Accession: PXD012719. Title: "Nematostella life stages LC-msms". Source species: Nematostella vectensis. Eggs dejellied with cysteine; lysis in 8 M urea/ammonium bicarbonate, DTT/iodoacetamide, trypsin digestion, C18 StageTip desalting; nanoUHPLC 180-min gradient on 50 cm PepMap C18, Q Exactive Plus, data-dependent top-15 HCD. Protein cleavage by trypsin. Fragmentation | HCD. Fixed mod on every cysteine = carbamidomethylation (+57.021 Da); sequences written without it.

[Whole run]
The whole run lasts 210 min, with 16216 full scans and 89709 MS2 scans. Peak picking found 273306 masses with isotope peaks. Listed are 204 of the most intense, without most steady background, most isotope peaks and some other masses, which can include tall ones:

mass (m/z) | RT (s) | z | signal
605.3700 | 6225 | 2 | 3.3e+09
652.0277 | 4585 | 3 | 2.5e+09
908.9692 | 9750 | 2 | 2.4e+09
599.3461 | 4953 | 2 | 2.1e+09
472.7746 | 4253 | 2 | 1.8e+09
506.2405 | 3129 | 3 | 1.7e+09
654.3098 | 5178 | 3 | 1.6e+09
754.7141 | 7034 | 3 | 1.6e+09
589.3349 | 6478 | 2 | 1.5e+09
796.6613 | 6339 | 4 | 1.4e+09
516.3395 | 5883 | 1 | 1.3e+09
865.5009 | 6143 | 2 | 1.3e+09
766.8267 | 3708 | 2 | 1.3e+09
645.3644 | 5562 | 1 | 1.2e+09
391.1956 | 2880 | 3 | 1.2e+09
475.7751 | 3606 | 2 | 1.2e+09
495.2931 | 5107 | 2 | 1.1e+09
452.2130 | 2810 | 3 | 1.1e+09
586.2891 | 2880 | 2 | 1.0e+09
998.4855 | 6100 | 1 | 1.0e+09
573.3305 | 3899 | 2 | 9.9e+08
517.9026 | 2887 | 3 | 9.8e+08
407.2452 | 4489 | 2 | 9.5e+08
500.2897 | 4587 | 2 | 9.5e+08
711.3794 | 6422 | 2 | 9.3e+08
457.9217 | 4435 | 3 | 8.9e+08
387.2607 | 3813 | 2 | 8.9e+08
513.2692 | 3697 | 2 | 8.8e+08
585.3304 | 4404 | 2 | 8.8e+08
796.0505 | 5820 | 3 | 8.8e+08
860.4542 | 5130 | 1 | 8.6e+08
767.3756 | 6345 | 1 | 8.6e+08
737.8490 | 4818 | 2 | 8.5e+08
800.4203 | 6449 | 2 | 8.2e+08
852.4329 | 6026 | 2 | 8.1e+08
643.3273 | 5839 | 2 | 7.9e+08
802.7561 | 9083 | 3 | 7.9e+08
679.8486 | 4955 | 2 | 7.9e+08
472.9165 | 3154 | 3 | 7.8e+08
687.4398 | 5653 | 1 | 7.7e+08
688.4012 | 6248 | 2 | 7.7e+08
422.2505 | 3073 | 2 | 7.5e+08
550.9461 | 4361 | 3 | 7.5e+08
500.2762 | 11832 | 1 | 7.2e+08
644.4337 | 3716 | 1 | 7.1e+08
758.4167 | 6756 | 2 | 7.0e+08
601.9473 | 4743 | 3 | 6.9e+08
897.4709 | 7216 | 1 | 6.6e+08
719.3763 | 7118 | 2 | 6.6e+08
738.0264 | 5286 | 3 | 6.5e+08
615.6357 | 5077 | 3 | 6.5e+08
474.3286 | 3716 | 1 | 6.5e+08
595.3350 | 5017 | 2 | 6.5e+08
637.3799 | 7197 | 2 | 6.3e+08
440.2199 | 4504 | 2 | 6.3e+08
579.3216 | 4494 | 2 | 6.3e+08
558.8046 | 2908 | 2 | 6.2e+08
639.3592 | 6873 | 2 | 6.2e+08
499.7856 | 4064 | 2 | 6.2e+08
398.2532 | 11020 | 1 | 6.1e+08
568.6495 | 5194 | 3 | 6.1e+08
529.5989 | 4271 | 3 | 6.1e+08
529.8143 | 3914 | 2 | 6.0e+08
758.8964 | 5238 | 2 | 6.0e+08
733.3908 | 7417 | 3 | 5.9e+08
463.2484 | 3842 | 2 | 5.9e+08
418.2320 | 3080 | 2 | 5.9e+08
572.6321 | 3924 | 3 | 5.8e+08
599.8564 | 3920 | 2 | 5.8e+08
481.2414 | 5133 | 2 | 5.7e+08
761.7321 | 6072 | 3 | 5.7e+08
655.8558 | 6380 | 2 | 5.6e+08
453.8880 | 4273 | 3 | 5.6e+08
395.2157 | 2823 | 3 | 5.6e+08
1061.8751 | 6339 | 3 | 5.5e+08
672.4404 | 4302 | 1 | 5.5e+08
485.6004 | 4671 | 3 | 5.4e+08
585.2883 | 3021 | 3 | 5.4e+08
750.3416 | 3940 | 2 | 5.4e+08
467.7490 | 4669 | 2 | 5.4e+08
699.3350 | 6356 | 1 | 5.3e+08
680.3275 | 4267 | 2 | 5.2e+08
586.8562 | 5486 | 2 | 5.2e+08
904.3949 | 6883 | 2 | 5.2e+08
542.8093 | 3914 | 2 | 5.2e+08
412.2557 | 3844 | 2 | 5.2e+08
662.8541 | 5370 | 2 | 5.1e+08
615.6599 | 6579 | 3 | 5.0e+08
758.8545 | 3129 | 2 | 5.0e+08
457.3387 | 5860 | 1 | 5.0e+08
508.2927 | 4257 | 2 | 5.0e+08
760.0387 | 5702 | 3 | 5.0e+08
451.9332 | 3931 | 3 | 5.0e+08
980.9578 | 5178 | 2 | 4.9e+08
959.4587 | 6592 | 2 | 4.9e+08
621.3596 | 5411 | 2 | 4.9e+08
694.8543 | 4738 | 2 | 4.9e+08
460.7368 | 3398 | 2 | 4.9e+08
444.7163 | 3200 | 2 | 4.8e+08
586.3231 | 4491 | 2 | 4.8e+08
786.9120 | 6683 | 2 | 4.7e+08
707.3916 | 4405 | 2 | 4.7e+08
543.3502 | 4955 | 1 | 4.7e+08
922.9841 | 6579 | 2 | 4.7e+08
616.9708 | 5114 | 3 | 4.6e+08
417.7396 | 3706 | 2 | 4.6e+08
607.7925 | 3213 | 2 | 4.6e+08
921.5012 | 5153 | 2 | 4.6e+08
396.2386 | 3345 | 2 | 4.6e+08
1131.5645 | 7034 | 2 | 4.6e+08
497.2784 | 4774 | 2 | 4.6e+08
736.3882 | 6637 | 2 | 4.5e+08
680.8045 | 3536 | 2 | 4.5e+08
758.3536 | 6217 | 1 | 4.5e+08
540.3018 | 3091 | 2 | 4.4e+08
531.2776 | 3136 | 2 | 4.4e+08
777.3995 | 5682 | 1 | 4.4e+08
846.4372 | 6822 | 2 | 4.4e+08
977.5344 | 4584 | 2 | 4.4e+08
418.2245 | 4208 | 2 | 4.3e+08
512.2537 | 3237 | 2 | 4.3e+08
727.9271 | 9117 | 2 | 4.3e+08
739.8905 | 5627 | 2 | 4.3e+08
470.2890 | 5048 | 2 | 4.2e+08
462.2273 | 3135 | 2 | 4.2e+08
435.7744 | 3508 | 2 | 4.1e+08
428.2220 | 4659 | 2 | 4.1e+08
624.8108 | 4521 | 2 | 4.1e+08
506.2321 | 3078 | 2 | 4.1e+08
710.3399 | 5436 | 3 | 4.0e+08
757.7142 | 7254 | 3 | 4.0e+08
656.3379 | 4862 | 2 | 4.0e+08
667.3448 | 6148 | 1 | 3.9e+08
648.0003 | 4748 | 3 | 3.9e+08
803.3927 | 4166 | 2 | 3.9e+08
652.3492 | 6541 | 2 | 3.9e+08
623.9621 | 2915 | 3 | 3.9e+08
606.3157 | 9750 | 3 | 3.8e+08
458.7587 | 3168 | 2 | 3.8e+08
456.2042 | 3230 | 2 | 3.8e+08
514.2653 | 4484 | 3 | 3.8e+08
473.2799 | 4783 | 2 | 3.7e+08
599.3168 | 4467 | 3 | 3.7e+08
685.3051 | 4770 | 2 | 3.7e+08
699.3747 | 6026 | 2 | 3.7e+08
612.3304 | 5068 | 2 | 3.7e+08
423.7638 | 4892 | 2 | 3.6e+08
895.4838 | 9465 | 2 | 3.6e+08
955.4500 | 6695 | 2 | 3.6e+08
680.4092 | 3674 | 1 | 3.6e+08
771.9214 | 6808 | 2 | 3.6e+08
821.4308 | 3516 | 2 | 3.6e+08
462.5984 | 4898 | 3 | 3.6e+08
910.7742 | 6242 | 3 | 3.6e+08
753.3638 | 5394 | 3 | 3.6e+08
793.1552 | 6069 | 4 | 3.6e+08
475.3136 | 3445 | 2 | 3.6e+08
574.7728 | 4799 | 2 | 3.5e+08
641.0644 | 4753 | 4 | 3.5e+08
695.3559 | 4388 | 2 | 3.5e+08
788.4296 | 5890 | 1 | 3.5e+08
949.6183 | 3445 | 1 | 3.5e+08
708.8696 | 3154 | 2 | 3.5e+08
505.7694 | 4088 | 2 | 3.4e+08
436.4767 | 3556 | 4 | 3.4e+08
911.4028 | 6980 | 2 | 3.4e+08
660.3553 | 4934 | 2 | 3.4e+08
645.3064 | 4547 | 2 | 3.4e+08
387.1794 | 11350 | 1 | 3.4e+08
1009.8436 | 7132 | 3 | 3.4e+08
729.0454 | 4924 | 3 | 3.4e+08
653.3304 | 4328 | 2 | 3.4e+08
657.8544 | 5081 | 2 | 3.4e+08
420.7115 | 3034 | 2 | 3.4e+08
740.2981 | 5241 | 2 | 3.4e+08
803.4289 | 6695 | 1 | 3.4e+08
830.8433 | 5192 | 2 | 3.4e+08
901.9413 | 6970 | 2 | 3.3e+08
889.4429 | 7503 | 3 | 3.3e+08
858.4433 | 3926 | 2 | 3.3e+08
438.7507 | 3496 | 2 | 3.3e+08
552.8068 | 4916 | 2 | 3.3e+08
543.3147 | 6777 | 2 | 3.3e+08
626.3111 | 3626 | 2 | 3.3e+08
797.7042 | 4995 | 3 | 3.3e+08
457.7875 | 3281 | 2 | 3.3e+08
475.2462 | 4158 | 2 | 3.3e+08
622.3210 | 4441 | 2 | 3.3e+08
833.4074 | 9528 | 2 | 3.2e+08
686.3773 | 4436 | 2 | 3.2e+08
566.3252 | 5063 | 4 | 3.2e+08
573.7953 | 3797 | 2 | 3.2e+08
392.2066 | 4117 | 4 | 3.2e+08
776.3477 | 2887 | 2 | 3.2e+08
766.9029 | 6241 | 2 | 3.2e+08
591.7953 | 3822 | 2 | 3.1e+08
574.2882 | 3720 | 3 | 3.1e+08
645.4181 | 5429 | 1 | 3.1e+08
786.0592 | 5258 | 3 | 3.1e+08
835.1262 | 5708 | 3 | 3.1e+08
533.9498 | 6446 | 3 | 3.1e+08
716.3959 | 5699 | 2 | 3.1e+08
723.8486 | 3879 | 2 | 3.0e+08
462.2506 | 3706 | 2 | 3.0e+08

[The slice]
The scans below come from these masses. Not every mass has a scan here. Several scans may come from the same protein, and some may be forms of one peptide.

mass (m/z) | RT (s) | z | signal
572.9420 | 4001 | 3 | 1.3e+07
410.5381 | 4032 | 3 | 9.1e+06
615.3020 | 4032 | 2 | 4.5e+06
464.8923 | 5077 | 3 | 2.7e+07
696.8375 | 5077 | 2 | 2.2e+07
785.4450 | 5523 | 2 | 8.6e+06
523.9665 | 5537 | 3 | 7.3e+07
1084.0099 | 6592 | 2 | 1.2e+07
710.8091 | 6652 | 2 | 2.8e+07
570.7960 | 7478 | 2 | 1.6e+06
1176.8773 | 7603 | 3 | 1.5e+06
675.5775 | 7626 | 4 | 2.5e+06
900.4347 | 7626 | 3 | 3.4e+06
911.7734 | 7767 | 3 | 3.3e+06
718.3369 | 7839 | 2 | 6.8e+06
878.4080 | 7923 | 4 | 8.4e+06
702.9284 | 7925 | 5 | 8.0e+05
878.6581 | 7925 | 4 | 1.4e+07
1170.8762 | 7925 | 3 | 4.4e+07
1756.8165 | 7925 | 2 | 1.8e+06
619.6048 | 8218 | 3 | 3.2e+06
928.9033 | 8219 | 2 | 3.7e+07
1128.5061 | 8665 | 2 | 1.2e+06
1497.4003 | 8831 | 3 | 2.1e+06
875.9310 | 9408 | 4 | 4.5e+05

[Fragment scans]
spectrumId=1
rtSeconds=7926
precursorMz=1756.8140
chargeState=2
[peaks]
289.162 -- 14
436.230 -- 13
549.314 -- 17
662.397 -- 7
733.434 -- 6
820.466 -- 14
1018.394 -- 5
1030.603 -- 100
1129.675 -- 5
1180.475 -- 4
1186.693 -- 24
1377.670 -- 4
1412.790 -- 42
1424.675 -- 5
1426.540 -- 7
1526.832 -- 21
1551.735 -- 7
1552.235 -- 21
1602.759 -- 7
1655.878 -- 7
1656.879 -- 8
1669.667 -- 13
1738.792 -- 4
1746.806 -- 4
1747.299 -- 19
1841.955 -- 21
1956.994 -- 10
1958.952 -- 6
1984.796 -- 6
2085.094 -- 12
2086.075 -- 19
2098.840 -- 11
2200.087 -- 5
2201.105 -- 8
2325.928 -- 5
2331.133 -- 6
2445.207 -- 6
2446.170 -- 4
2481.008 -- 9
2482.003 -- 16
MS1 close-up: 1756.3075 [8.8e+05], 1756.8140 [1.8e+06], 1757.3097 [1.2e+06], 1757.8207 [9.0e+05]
Peaks accounted for: {"289.16": "y3+", "436.23": "y4+", "549.31": "y5+", "662.40": "y6+", "733.43": "y7+", "820.47": "y8+", "1030.60": "y10+", "1129.68": "y11+", "1180.48": "b10+", "1186.69": "y12+", "1412.79": "y14+", "1426.54": "b12+", "1526.83": "y15+", "1551.74": "y28++", "1552.24": "y28++ iso1", "1655.88": "y16+", "1656.88": "y16+ iso1", "1669.67": "b14+", "1746.81": "precursor-H2O++", "1747.30": "precursor-NH3++", "1841.96": "y17+", "1956.99": "y18+", "1984.80": "b16+", "2085.09": "y19+", "2098.84": "b17+", "2200.09": "y20+", "2201.11": "y20+ iso1", "2331.13": "y21+", "2481.01": "b21+", "2482.00": "b21+ iso1"}
Candidates, best first:
#1 FCTPSANCEIMDKDWENPEGVPISAILFGGR as its M+2 isotope | firm
From: phosphoenolpyruvate carboxykinase (GTP) (NEMVEDRAFT_v1g103590, A7S418)

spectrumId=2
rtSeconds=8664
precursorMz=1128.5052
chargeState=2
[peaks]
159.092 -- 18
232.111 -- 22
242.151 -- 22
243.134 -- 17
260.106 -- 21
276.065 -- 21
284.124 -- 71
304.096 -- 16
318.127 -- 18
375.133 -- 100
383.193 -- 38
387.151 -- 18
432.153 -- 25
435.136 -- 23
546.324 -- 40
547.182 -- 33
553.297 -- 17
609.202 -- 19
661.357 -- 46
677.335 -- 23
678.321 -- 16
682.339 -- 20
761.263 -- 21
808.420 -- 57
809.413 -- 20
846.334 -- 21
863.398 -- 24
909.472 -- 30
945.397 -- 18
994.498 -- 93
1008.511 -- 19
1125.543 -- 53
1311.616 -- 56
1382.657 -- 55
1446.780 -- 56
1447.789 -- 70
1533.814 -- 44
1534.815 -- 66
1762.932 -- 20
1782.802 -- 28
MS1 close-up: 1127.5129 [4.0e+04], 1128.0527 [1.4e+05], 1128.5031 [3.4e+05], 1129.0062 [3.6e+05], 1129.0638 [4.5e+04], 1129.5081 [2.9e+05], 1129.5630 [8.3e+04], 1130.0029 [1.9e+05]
Peaks accounted for: {"159.09": "Imm-W", "232.11": "CV-CO internal", "242.15": "y2-H2O+", "243.13": "y2-NH3+", "260.11": "CV internal", "276.07": "DC internal", "318.13": "WM internal", "375.13": "b3+", "387.15": "VGDD internal", "432.15": "DCVG internal", "546.32": "y5+", "661.36": "y6+", "808.42": "y7+", "863.40": "y14++", "945.40": "b9+", "994.50": "y8+", "1125.54": "y9+", "1311.62": "y10+", "1382.66": "y11+", "1782.80": "y15+"}
Candidates, best first:
#1 VDCVGDDIAWMWFDKTGQL | firm
From: phosphoenolpyruvate carboxykinase (GTP) (NEMVEDRAFT_v1g103590, A7S418)

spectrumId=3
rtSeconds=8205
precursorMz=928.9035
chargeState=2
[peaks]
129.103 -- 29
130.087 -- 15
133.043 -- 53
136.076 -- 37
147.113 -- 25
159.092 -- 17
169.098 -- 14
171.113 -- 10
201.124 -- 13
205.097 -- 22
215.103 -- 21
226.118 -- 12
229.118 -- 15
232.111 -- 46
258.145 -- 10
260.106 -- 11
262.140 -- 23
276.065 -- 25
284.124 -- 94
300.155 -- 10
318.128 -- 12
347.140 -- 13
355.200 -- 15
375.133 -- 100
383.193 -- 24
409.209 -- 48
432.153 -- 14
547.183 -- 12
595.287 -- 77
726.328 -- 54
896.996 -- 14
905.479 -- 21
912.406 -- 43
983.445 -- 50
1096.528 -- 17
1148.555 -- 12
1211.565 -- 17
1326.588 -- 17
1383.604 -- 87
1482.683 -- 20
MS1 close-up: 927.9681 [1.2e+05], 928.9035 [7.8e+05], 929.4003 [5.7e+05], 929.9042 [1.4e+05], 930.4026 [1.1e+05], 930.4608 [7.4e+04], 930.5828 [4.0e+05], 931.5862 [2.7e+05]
Against scan 2, this peptide measures about 399.20 Da lighter. The peaks in common include that scan's b3+. Moved by the same mass: that scan's y7+ to 409.21 (y3+ here), y8+ to 595.29 (y4+ here), y9+ to 726.33 (y5+ here), y10+ to 912.41 (y6+ here), y11+ to 983.45 (y7+ here).
Peaks accounted for: {"129.10": "y1-H2O+", "130.09": "y1-NH3+", "133.04": "Imm-C(cam)", "147.11": "y1+", "159.09": "Imm-W", "201.12": "DI-CO internal", "215.10": "b2+", "229.12": "DI internal", "232.11": "CV-CO internal", "260.11": "CV internal", "262.14": "y2+", "276.07": "DC internal", "300.16": "DIA internal", "318.13": "WM internal", "347.14": "a3+", "375.13": "b3+", "409.21": "y3+", "432.15": "DCVG internal", "595.29": "y4+", "726.33": "y5+", "912.41": "y6+", "983.45": "y7+", "1096.53": "y8+", "1211.57": "y9+", "1326.59": "y10+", "1383.60": "y11+", "1482.68": "y12+"}
Candidates, best first:
#1 VDCVGDDIAWMWFDK | firm
From: phosphoenolpyruvate carboxykinase (GTP) (NEMVEDRAFT_v1g103590, A7S418)

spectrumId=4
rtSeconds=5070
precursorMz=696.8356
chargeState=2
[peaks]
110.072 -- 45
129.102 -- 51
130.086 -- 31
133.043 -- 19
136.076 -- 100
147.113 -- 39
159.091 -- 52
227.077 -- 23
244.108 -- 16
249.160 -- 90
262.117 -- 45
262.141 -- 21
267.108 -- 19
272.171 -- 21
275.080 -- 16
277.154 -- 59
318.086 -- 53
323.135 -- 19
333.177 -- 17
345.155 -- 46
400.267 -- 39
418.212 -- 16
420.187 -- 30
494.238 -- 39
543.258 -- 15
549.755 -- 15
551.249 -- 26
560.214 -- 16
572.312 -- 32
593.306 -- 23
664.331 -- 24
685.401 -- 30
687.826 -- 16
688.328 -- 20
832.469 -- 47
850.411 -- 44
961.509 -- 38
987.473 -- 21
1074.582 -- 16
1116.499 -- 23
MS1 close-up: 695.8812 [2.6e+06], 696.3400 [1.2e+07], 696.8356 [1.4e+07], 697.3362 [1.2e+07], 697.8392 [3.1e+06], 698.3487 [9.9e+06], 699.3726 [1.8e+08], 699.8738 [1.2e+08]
Peaks accounted for: {"110.07": "Imm-H", "129.10": "y1-H2O+", "130.09": "y1-NH3+", "136.08": "Imm-Y", "147.11": "y1+", "159.09": "Imm-W", "249.16": "a2+", "262.14": "y2+", "267.11": "EH internal", "277.15": "b2+", "333.18": "y3+", "494.24": "y8++", "543.26": "b4+", "549.76": "y9-H2O++", "551.25": "y5+", "664.33": "y6+", "687.83": "precursor-H2O++", "688.33": "precursor-NH3++", "850.41": "y7+", "987.47": "y8+", "1116.50": "y9+"}
Candidates, best first:
#1 YLEHWLSMADK | firm
From: phosphoenolpyruvate carboxykinase (GTP) (NEMVEDRAFT_v1g103590, A7S418)

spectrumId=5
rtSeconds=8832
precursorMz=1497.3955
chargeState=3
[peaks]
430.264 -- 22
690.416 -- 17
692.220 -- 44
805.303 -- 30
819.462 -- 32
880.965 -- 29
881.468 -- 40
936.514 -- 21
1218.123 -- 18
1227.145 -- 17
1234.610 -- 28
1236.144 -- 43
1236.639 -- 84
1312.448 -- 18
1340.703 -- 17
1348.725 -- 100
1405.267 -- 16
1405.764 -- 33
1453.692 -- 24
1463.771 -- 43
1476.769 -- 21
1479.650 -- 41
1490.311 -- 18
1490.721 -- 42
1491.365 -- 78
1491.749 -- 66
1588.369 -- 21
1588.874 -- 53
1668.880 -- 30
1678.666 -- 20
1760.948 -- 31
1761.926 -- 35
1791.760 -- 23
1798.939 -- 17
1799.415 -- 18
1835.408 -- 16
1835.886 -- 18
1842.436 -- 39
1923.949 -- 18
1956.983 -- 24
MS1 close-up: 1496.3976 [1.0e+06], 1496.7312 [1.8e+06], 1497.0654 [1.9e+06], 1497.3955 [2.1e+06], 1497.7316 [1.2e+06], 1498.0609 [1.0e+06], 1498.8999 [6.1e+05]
Peaks accounted for: {"430.26": "y4+", "690.42": "y6+", "692.22": "b6+", "805.30": "b7+", "819.46": "y7+", "880.97": "y15++", "881.47": "y15++ iso1", "1234.61": "y10+", "1236.64": "y22++", "1312.45": "b11+", "1340.70": "y24-NH3++", "1405.76": "y25++", "1490.72": "precursor-H2O+++", "1588.87": "y29++", "1668.88": "y30++", "1678.67": "b15+", "1791.76": "b16+", "1842.44": "y33++"}
Candidates, best first:
#1 CTEGEDISMECPVGLIPKPGTLN[+0.9840]LDGLDKINWDELFSVPK as its M+2 isotope | fair
#2 CTEGEDISMECPVGLIPKPGTLNLDGLDKINWDELFSVPK as its M+3 isotope | speculative
#3 CTEGEDISMECPVGLIPKPGTLNLDGLDKIN[+0.9840]WDELFSVPK as its M+2 isotope | speculative
A deamidated peptide is hard to tell from a heavier isotope of the unmodified one.
From: phosphoenolpyruvate carboxykinase (GTP) (NEMVEDRAFT_v1g103590, A7S418)

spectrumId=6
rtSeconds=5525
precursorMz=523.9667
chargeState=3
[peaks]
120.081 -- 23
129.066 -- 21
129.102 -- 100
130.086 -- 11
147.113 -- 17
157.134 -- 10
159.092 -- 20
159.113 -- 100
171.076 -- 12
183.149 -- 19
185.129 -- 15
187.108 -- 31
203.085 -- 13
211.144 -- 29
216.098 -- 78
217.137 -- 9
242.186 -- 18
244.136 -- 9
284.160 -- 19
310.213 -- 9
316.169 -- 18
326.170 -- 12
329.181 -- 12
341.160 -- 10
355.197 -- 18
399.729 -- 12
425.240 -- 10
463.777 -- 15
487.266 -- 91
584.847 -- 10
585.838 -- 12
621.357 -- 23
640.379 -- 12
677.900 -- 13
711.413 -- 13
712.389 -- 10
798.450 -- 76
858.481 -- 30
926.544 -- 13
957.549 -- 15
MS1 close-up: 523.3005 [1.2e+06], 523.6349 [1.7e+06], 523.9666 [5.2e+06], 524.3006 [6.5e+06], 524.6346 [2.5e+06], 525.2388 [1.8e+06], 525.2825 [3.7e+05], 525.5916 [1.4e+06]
Peaks accounted for: {"129.10": "y1-H2O+", "130.09": "y1-NH3+", "147.11": "y1+", "157.13": "LA-CO internal", "159.09": "Imm-W", "183.15": "IP-CO internal", "185.13": "LA internal", "203.09": "AM internal", "211.14": "IP internal", "216.10": "b2+", "242.19": "LK internal", "244.14": "y4++", "316.17": "y2-NH3+", "329.18": "b3+", "341.16": "PGW internal", "399.73": "y7++", "463.78": "y8++", "487.27": "y4+", "585.84": "y10++", "621.36": "y11++", "677.90": "y12++", "712.39": "b13++", "798.45": "y7+", "926.54": "y8+"}
Candidates, best first:
#1 TNLAMLKPTIPGWK | firm
From: phosphoenolpyruvate carboxykinase (GTP) (NEMVEDRAFT_v1g103590, A7S418)

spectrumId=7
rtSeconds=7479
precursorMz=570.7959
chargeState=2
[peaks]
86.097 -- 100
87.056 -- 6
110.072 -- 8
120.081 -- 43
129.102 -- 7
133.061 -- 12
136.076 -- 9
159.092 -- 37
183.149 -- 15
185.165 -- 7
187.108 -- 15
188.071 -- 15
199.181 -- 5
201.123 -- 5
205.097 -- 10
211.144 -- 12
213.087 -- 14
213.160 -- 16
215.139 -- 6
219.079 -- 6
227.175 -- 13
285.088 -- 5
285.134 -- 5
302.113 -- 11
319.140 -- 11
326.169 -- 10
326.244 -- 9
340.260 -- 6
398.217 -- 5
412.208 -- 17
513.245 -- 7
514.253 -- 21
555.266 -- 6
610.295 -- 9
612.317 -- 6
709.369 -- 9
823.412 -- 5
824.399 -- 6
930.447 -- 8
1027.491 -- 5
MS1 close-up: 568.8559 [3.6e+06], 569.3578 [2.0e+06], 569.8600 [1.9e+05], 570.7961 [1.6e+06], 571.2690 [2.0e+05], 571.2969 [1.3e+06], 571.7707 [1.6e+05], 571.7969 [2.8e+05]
Peaks accounted for: {"86.10": "Imm-L/I", "87.06": "Imm-N", "110.07": "Imm-H", "120.08": "Imm-F", "159.09": "Imm-W", "183.15": "a2+", "205.10": "y1+", "211.14": "b2+", "213.09": "PD internal", "285.13": "FH internal", "302.11": "y2-NH3+", "319.14": "y2+", "326.17": "b3+", "398.22": "IFH internal", "513.25": "DIFH internal", "514.25": "y8++", "555.27": "y4+", "610.30": "PDIFH internal", "709.37": "PDIFHV internal", "930.45": "y7+", "1027.49": "y8+"}
Candidates, best first:
#1 LPDIFHVNW | firm
From: phosphoenolpyruvate carboxykinase (GTP) (NEMVEDRAFT_v1g103590, A7S418)

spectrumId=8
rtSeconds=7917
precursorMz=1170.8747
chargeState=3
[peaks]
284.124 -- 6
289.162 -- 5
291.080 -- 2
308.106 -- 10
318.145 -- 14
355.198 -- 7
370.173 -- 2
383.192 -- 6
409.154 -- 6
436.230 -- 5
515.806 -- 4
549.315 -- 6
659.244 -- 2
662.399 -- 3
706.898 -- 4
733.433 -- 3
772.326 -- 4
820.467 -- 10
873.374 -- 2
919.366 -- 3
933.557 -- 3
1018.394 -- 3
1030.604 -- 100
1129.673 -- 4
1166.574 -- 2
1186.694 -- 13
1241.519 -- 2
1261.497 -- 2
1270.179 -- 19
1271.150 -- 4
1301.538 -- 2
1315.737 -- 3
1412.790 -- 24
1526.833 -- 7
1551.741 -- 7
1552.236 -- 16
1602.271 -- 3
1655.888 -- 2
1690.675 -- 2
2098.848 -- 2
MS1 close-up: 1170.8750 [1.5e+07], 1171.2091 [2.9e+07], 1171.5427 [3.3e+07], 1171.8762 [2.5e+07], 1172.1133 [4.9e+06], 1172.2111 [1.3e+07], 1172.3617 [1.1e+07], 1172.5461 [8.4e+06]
Peaks accounted for: {"284.12": "PEG internal", "289.16": "y3+", "308.11": "b2+", "370.17": "PSAN internal", "383.19": "PEGV internal", "409.15": "b3+", "436.23": "y4+", "515.81": "y10++", "549.32": "y5+", "659.24": "PSANCE internal", "662.40": "y6+", "706.90": "y14++", "733.43": "y7+", "820.47": "y8+", "919.37": "b15-H2O++", "933.56": "y9+", "1030.60": "y10+", "1129.67": "y11+", "1186.69": "y12+", "1315.74": "y13+", "1412.79": "y14+", "1526.83": "y15+", "1551.74": "y28++", "1552.24": "y28++ iso1", "1602.27": "y29++", "1655.89": "y16+", "2098.85": "b17+"}
Candidates, best first:
#1 FCTPSANCEIMDKDWENPEGVPISAILFGGR | firm
From: phosphoenolpyruvate carboxykinase (GTP) (NEMVEDRAFT_v1g103590, A7S418)

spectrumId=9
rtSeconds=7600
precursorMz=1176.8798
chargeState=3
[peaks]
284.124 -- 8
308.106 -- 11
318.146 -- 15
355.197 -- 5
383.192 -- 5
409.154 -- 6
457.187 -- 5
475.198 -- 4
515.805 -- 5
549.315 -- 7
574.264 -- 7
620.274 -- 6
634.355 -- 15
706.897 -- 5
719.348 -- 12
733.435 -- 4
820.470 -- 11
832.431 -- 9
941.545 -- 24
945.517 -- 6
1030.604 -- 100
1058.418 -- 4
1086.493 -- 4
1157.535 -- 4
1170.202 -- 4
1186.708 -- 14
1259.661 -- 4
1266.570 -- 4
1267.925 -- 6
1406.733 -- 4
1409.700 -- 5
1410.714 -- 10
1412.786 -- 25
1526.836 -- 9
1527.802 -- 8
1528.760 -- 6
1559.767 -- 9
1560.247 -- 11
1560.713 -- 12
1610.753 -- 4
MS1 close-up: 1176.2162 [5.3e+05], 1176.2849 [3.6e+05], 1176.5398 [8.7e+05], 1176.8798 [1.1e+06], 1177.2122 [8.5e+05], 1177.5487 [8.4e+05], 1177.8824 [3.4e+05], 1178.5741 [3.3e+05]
Peaks accounted for: {"284.12": "PEG internal", "308.11": "b2+", "383.19": "PEGV internal", "409.15": "b3+", "515.81": "y10++", "549.32": "y5+", "706.90": "y14++", "733.44": "y7+", "820.47": "y8+", "1030.60": "y10+", "1170.20": "precursor-H2O+++", "1412.79": "y14+", "1526.84": "y15+"}
Candidates, best first:
#1 FCTPSANCEIM[+15.9949]DKDWENPEGVPISAILFGGR as its M+2 isotope | tentative
#2 FCTPSAN[+0.9840]CEIM[+15.9949]DKDWENPEGVPISAILFGGR as its M+1 isotope | speculative
#3 FCTPSANCEIM[+15.9949]DKDWEN[+0.9840]PEGVPISAILFGGR as its M+1 isotope | speculative
#4 FCTP[+15.9949]SANCEIMDKDWENPEGVPISAILFGGR as its M+2 isotope | speculative
From: phosphoenolpyruvate carboxykinase (GTP) (NEMVEDRAFT_v1g103590, A7S418)

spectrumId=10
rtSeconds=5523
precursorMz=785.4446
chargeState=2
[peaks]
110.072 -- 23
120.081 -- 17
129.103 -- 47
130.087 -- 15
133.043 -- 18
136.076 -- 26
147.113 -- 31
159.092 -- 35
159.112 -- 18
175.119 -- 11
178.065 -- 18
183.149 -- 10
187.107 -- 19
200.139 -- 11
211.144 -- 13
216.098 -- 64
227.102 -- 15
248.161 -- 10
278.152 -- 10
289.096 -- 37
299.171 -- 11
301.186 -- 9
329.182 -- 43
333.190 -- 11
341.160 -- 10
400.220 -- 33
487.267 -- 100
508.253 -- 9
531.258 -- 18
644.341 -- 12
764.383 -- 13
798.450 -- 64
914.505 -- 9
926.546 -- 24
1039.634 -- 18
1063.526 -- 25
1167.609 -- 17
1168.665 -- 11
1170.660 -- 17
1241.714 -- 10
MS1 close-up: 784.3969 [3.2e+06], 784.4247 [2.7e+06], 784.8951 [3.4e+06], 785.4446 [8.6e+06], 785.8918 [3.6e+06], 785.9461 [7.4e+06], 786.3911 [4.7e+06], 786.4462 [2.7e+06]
The same neutral mass as scan 6, at another charge and at about the same time. Shared peaks include scan 6's b2+, b3+, y1+, y4+, y7+ and y8+.
Peaks accounted for: {"129.10": "y1-H2O+", "130.09": "y1-NH3+", "147.11": "y1+", "159.09": "Imm-W", "183.15": "IP-CO internal", "211.14": "IP internal", "216.10": "b2+", "299.17": "NLA internal", "301.19": "a3+", "329.18": "b3+", "333.19": "y2+", "341.16": "PGW internal", "400.22": "b4+", "487.27": "y4+", "531.26": "b5+", "644.34": "b6+", "798.45": "y7+", "926.55": "y8+", "1039.63": "y9+", "1170.66": "y10+", "1241.71": "y11+"}
Candidates, best first:
#1 TNLAMLKPTIPGWK | firm
From: phosphoenolpyruvate carboxykinase (GTP) (NEMVEDRAFT_v1g103590, A7S418)

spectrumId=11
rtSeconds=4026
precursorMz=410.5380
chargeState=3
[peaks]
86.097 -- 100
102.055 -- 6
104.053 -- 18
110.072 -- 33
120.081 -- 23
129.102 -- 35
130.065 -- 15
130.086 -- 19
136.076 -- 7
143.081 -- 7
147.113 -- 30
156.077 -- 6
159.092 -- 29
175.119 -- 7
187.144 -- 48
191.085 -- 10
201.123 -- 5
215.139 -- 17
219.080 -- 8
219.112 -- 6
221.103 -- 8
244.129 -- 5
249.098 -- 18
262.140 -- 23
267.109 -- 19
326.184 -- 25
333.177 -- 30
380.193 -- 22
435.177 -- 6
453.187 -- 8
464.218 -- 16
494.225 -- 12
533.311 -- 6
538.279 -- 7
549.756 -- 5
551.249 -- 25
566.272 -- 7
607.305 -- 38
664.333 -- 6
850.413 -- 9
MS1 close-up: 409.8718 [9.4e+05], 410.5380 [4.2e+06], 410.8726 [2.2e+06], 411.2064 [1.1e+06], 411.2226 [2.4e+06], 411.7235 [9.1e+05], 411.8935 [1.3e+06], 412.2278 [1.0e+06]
Relative to scan 4, this peptide measures about 163.06 Da lighter. Shared peaks include scan 4's y1+, y2+, y3+, y5+, y6+ and y7+. Shifted by that mass: that scan's b4+ to 380.19 (b3+ here).
Peaks accounted for: {"86.10": "Imm-L/I", "102.06": "Imm-E", "104.05": "Imm-M", "110.07": "Imm-H", "129.10": "y1-H2O+", "130.09": "y1-NH3+", "147.11": "y1+", "159.09": "Imm-W", "191.09": "SM-CO internal", "201.12": "LS internal", "215.14": "a2+", "219.08": "SM internal", "244.13": "y2-H2O+", "249.10": "EH-H2O internal", "262.14": "y2+", "267.11": "EH internal", "333.18": "y3+", "380.19": "b3+", "435.18": "EHW-H2O internal", "453.19": "EHW internal", "464.22": "y4+", "538.28": "a4+", "549.76": "y9-H2O++", "551.25": "y5+", "566.27": "b4+", "664.33": "y6+", "850.41": "y7+"}
Candidates, best first:
#1 LEHWLSMADK | firm
From: phosphoenolpyruvate carboxykinase (GTP) (NEMVEDRAFT_v1g103590, A7S418)

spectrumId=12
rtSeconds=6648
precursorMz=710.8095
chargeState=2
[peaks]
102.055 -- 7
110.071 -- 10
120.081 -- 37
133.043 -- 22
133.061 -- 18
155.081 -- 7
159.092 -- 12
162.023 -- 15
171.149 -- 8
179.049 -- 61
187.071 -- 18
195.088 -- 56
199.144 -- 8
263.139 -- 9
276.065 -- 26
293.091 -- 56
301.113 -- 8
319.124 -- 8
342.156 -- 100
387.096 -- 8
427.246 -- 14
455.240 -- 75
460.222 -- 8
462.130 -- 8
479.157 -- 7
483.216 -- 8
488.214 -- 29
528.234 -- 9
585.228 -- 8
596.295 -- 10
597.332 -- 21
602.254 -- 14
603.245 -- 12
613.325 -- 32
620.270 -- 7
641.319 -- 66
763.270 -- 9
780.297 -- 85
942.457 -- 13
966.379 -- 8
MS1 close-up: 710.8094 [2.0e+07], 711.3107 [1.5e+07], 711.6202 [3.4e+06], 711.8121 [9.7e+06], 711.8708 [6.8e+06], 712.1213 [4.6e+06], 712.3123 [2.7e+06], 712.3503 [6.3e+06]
Peaks accounted for: {"102.06": "Imm-E", "110.07": "Imm-H", "120.08": "Imm-F", "133.04": "Imm-C(cam)", "155.08": "PG internal", "159.09": "Imm-W", "179.05": "y1+", "187.07": "GE internal", "195.09": "b2+", "276.07": "y2-NH3+", "293.09": "y2+", "301.11": "GEN internal", "342.16": "b3+", "427.25": "a4+", "455.24": "b4+", "462.13": "y4-NH3+", "479.16": "y4+", "488.21": "PGFGE internal", "602.25": "PGFGEN internal", "613.33": "a5+", "641.32": "b5+", "763.27": "y7-NH3+", "780.30": "y7+", "942.46": "b8+", "966.38": "y8+"}
Candidates, best first:
#1 GHFLWPGFGENC | firm
From: phosphoenolpyruvate carboxykinase (GTP) (NEMVEDRAFT_v1g103590, A7S418)

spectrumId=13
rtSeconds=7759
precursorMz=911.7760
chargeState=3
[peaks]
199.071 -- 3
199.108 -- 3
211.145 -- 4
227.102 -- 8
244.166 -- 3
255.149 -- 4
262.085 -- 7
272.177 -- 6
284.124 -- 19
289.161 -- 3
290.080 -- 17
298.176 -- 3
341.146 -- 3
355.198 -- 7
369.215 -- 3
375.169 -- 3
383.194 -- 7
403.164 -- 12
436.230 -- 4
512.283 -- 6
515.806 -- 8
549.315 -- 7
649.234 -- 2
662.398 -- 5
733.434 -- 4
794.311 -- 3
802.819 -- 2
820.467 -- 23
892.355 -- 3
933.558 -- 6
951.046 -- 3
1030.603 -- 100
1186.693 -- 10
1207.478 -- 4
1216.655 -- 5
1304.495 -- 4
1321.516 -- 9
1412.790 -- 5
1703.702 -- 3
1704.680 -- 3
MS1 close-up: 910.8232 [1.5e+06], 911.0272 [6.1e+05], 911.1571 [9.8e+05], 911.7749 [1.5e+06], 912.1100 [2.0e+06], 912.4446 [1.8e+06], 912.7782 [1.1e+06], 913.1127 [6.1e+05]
Against scan 8, this peptide measures about 777.30 Da lighter. Shared peaks include that scan's y6+, y7+, y8+, y9+, y10+, y10++, y12+ and y14+.
Peaks accounted for: {"199.11": "PE-CO internal", "211.15": "PI internal", "227.10": "PE internal", "262.09": "a2+", "284.12": "PEG internal", "289.16": "y3+", "290.08": "b2+", "298.18": "PIS internal", "341.15": "ENP internal", "369.22": "PISA internal", "375.17": "a3+", "383.19": "PEGV internal", "403.16": "b3+", "436.23": "y4+", "515.81": "y10++", "549.32": "y5+", "649.23": "b5+", "662.40": "y6+", "733.43": "y7+", "794.31": "b13-NH3++", "802.82": "b13++", "820.47": "y8+", "892.36": "b7+", "933.56": "y9+", "1030.60": "y10+", "1186.69": "y12+", "1207.48": "b9+", "1304.50": "b10-NH3+", "1321.52": "b10+", "1412.79": "y14+", "1703.70": "b14+"}
Candidates, best first:
#1 CEIMDKDWENPEGVPISAILFGGR | firm
From: phosphoenolpyruvate carboxykinase (GTP) (NEMVEDRAFT_v1g103590, A7S418)

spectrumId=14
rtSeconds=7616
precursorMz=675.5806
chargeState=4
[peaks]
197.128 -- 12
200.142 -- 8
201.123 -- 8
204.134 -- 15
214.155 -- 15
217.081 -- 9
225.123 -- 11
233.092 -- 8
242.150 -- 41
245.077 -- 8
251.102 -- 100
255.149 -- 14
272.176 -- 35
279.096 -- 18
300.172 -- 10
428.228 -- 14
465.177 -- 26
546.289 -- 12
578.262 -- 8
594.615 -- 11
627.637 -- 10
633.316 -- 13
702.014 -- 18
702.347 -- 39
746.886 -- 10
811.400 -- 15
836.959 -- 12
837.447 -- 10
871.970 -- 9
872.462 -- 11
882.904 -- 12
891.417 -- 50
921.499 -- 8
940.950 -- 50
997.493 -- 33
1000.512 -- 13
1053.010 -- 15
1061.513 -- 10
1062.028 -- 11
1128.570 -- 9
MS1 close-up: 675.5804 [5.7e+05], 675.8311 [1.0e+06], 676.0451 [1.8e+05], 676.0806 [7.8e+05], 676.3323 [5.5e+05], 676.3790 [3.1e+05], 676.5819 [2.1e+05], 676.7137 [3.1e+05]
Peaks accounted for: {"204.13": "y2+", "214.16": "LQ-CO internal", "242.15": "LQ internal", "251.10": "a2+", "272.18": "WL-CO internal", "279.10": "b2+", "300.17": "WL internal", "428.23": "WLQ internal", "465.18": "b3+", "546.29": "y5+", "578.26": "b4+", "594.62": "y14+++", "627.64": "y15+++", "633.32": "y10++", "746.89": "y12++", "811.40": "y13++", "837.45": "y7+", "882.90": "y14-NH3++", "891.42": "y14++", "940.95": "y15++", "997.49": "y16++", "1000.51": "y8+", "1053.01": "y17-NH3++", "1061.51": "y17++", "1128.57": "y9+"}
Candidates, best first:
#1 DYWLQIVCENLHQYYKDQVGK | firm
From: phosphoenolpyruvate carboxykinase (GTP) (NEMVEDRAFT_v1g103590, A7S418)

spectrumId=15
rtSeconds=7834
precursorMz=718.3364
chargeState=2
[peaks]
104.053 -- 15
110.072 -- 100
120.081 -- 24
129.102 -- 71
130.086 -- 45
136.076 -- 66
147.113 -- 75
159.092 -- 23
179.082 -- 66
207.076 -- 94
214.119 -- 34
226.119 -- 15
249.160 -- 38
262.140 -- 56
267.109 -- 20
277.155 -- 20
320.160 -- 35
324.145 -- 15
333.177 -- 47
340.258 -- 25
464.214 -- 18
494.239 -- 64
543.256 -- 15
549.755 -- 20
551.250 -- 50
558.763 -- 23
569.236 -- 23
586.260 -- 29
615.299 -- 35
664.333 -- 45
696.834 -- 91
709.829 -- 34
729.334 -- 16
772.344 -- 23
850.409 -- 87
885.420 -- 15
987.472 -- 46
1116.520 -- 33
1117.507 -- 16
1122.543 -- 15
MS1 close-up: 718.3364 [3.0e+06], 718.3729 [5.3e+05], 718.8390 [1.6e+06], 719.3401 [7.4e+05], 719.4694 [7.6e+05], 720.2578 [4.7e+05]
Compared with scan 4, the neutral mass is about 43.00 Da heavier. Shared peaks include scan 4's y2+, y3+, y5+, y6+, y7+, y8+, y8++ and y9+. Shifted by that mass: scan 4's b2+ to 320.16, b4+ to 586.26.
Peaks accounted for: {"104.05": "Imm-M", "110.07": "Imm-H", "129.10": "y1-H2O+", "130.09": "y1-NH3+", "136.08": "Imm-Y", "147.11": "y1+", "159.09": "Imm-W", "179.08": "a1+", "207.08": "b1+", "262.14": "y2+", "267.11": "EH internal", "320.16": "b2+", "324.15": "HW internal", "333.18": "y3+", "464.21": "y4+", "494.24": "y8++", "549.76": "y9-H2O++", "551.25": "y5+", "558.76": "y9++", "586.26": "b4+", "615.30": "y10++", "664.33": "y6+", "709.83": "precursor-NH3++", "772.34": "b5+", "850.41": "y7+", "885.42": "b6+", "987.47": "y8+", "1116.52": "y9+"}
Candidates, best first:
#1 [+43.0058]-YLEHWLSMADK | good
From: phosphoenolpyruvate carboxykinase (GTP) (NEMVEDRAFT_v1g103590, A7S418)

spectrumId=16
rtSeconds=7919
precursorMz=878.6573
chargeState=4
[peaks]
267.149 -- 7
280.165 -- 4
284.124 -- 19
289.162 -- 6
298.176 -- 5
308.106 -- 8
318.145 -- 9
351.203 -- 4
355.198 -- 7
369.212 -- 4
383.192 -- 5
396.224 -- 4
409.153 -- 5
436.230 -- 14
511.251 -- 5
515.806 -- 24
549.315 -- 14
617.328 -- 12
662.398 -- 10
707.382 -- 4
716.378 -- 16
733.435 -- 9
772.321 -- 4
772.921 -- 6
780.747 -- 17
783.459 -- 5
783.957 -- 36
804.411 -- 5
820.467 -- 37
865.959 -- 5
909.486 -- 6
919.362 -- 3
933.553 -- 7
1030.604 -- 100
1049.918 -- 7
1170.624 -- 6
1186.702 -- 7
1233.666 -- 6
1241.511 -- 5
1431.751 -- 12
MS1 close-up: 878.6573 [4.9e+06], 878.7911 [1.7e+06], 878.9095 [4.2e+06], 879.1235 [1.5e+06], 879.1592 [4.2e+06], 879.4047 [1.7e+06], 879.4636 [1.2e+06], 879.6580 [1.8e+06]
Peaks accounted for: {"280.17": "PIS-H2O internal", "284.12": "PEG internal", "289.16": "y3+", "298.18": "PIS internal", "308.11": "b2+", "369.21": "PISA internal", "383.19": "PEGV internal", "409.15": "b3+", "436.23": "y4+", "515.81": "y10++", "549.32": "y5+", "662.40": "y6+", "733.44": "y7+", "820.47": "y8+", "919.36": "b15-H2O++", "933.55": "y9+", "1030.60": "y10+", "1049.92": "b17++", "1186.70": "y12+"}
Candidates, best first:
#1 FCTPSANCEIMDKDWENPEGVPISAILFGGR as its M+1 isotope | fair
#2 FCTPSANCEIMDKDWEN[+0.9840]PEGVPISAILFGGR | speculative
#3 FCTPSAN[+0.9840]CEIMDKDWENPEGVPISAILFGGR | speculative
A deamidated peptide is hard to tell from a heavier isotope of the unmodified one.
From: phosphoenolpyruvate carboxykinase (GTP) (NEMVEDRAFT_v1g103590, A7S418)

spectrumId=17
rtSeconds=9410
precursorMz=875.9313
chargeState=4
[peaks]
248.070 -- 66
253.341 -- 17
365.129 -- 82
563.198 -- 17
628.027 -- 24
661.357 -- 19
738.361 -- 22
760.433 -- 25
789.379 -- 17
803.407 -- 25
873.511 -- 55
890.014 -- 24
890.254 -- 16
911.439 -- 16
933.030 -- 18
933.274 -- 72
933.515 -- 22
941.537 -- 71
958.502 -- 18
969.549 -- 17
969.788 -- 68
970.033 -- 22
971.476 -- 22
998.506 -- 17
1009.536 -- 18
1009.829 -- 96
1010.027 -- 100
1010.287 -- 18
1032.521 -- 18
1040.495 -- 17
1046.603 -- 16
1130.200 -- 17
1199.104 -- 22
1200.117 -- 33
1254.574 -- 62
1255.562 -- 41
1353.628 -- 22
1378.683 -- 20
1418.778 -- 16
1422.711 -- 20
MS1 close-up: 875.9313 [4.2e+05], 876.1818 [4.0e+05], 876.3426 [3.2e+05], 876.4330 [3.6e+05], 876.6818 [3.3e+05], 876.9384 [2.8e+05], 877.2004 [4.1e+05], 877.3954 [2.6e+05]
Peaks accounted for: {"738.36": "y5+", "789.38": "y12-NH3++", "1199.10": "y18++", "1254.57": "y9+", "1353.63": "y10+"}
Candidates, best first:
#1 INWDELFSVPKDYWLQIVCENLHQYYK | tentative
From: phosphoenolpyruvate carboxykinase (GTP) (NEMVEDRAFT_v1g103590, A7S418), if the peptide is right

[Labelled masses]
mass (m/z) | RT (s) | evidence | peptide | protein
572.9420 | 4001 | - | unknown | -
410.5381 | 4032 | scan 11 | LEHWLSMADK | phosphoenolpyruvate carboxykinase (GTP) (A7S418)
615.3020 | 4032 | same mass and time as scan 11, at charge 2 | LEHWLSMADK | phosphoenolpyruvate carboxykinase (GTP) (A7S418)
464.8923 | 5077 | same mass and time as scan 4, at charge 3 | YLEHWLSMADK | phosphoenolpyruvate carboxykinase (GTP) (A7S418)
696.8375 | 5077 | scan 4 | YLEHWLSMADK | phosphoenolpyruvate carboxykinase (GTP) (A7S418)
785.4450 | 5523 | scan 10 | TNLAMLKPTIPGWK | phosphoenolpyruvate carboxykinase (GTP) (A7S418)
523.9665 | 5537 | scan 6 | TNLAMLKPTIPGWK | phosphoenolpyruvate carboxykinase (GTP) (A7S418)
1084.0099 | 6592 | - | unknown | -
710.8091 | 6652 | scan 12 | GHFLWPGFGENC | phosphoenolpyruvate carboxykinase (GTP) (A7S418)
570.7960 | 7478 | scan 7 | LPDIFHVNW | phosphoenolpyruvate carboxykinase (GTP) (A7S418)
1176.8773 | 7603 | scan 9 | FCTPSANCEIM[+15.9949]DKDWENPEGVPISAILFGGR as its M+2 isotope (modification uncertain) | phosphoenolpyruvate carboxykinase (GTP) (A7S418)
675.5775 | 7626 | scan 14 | DYWLQIVCENLHQYYKDQVGK | phosphoenolpyruvate carboxykinase (GTP) (A7S418)
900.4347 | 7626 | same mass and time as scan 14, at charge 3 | DYWLQIVCENLHQYYKDQVGK | phosphoenolpyruvate carboxykinase (GTP) (A7S418)
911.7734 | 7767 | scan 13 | CEIMDKDWENPEGVPISAILFGGR | phosphoenolpyruvate carboxykinase (GTP) (A7S418)
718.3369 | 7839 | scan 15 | [+43.0058]-YLEHWLSMADK | phosphoenolpyruvate carboxykinase (GTP) (A7S418)
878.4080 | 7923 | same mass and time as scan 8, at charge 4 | FCTPSANCEIMDKDWENPEGVPISAILFGGR | phosphoenolpyruvate carboxykinase (GTP) (A7S418)
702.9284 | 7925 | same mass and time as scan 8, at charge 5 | FCTPSANCEIMDKDWENPEGVPISAILFGGR | phosphoenolpyruvate carboxykinase (GTP) (A7S418)
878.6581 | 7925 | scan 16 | FCTPSANCEIMDKDWENPEGVPISAILFGGR as its M+1 isotope (uncertain) | phosphoenolpyruvate carboxykinase (GTP) (A7S418)
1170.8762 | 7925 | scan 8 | FCTPSANCEIMDKDWENPEGVPISAILFGGR | phosphoenolpyruvate carboxykinase (GTP) (A7S418)
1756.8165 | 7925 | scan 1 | FCTPSANCEIMDKDWENPEGVPISAILFGGR as its M+2 isotope | phosphoenolpyruvate carboxykinase (GTP) (A7S418)
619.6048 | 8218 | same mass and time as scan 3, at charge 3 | VDCVGDDIAWMWFDK | phosphoenolpyruvate carboxykinase (GTP) (A7S418)
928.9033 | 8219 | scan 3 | VDCVGDDIAWMWFDK | phosphoenolpyruvate carboxykinase (GTP) (A7S418)
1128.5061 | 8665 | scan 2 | VDCVGDDIAWMWFDKTGQL | phosphoenolpyruvate carboxykinase (GTP) (A7S418)
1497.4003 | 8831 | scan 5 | CTEGEDISMECPVGLIPKPGTLN[+0.9840]LDGLDKINWDELFSVPK as its M+2 isotope (uncertain) | phosphoenolpyruvate carboxykinase (GTP) (A7S418)
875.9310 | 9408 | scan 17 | INWDELFSVPKDYWLQIVCENLHQYYK (uncertain) | phosphoenolpyruvate carboxykinase (GTP) (A7S418), if the peptide is right

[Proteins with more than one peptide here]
- Scans 1, 2, 3, 4, 5, 6, 7, 8, 9, 10, 11, 12, 13, 14, 15 and 16: 11 peptides of phosphoenolpyruvate carboxykinase (GTP) (NEMVEDRAFT_v1g103590, A7S418). These scans cover residues 287-319, 402-432, 489-499, 507-515, 522-533 and 542-602 of its 622 residues. Scan 17 may belong here too.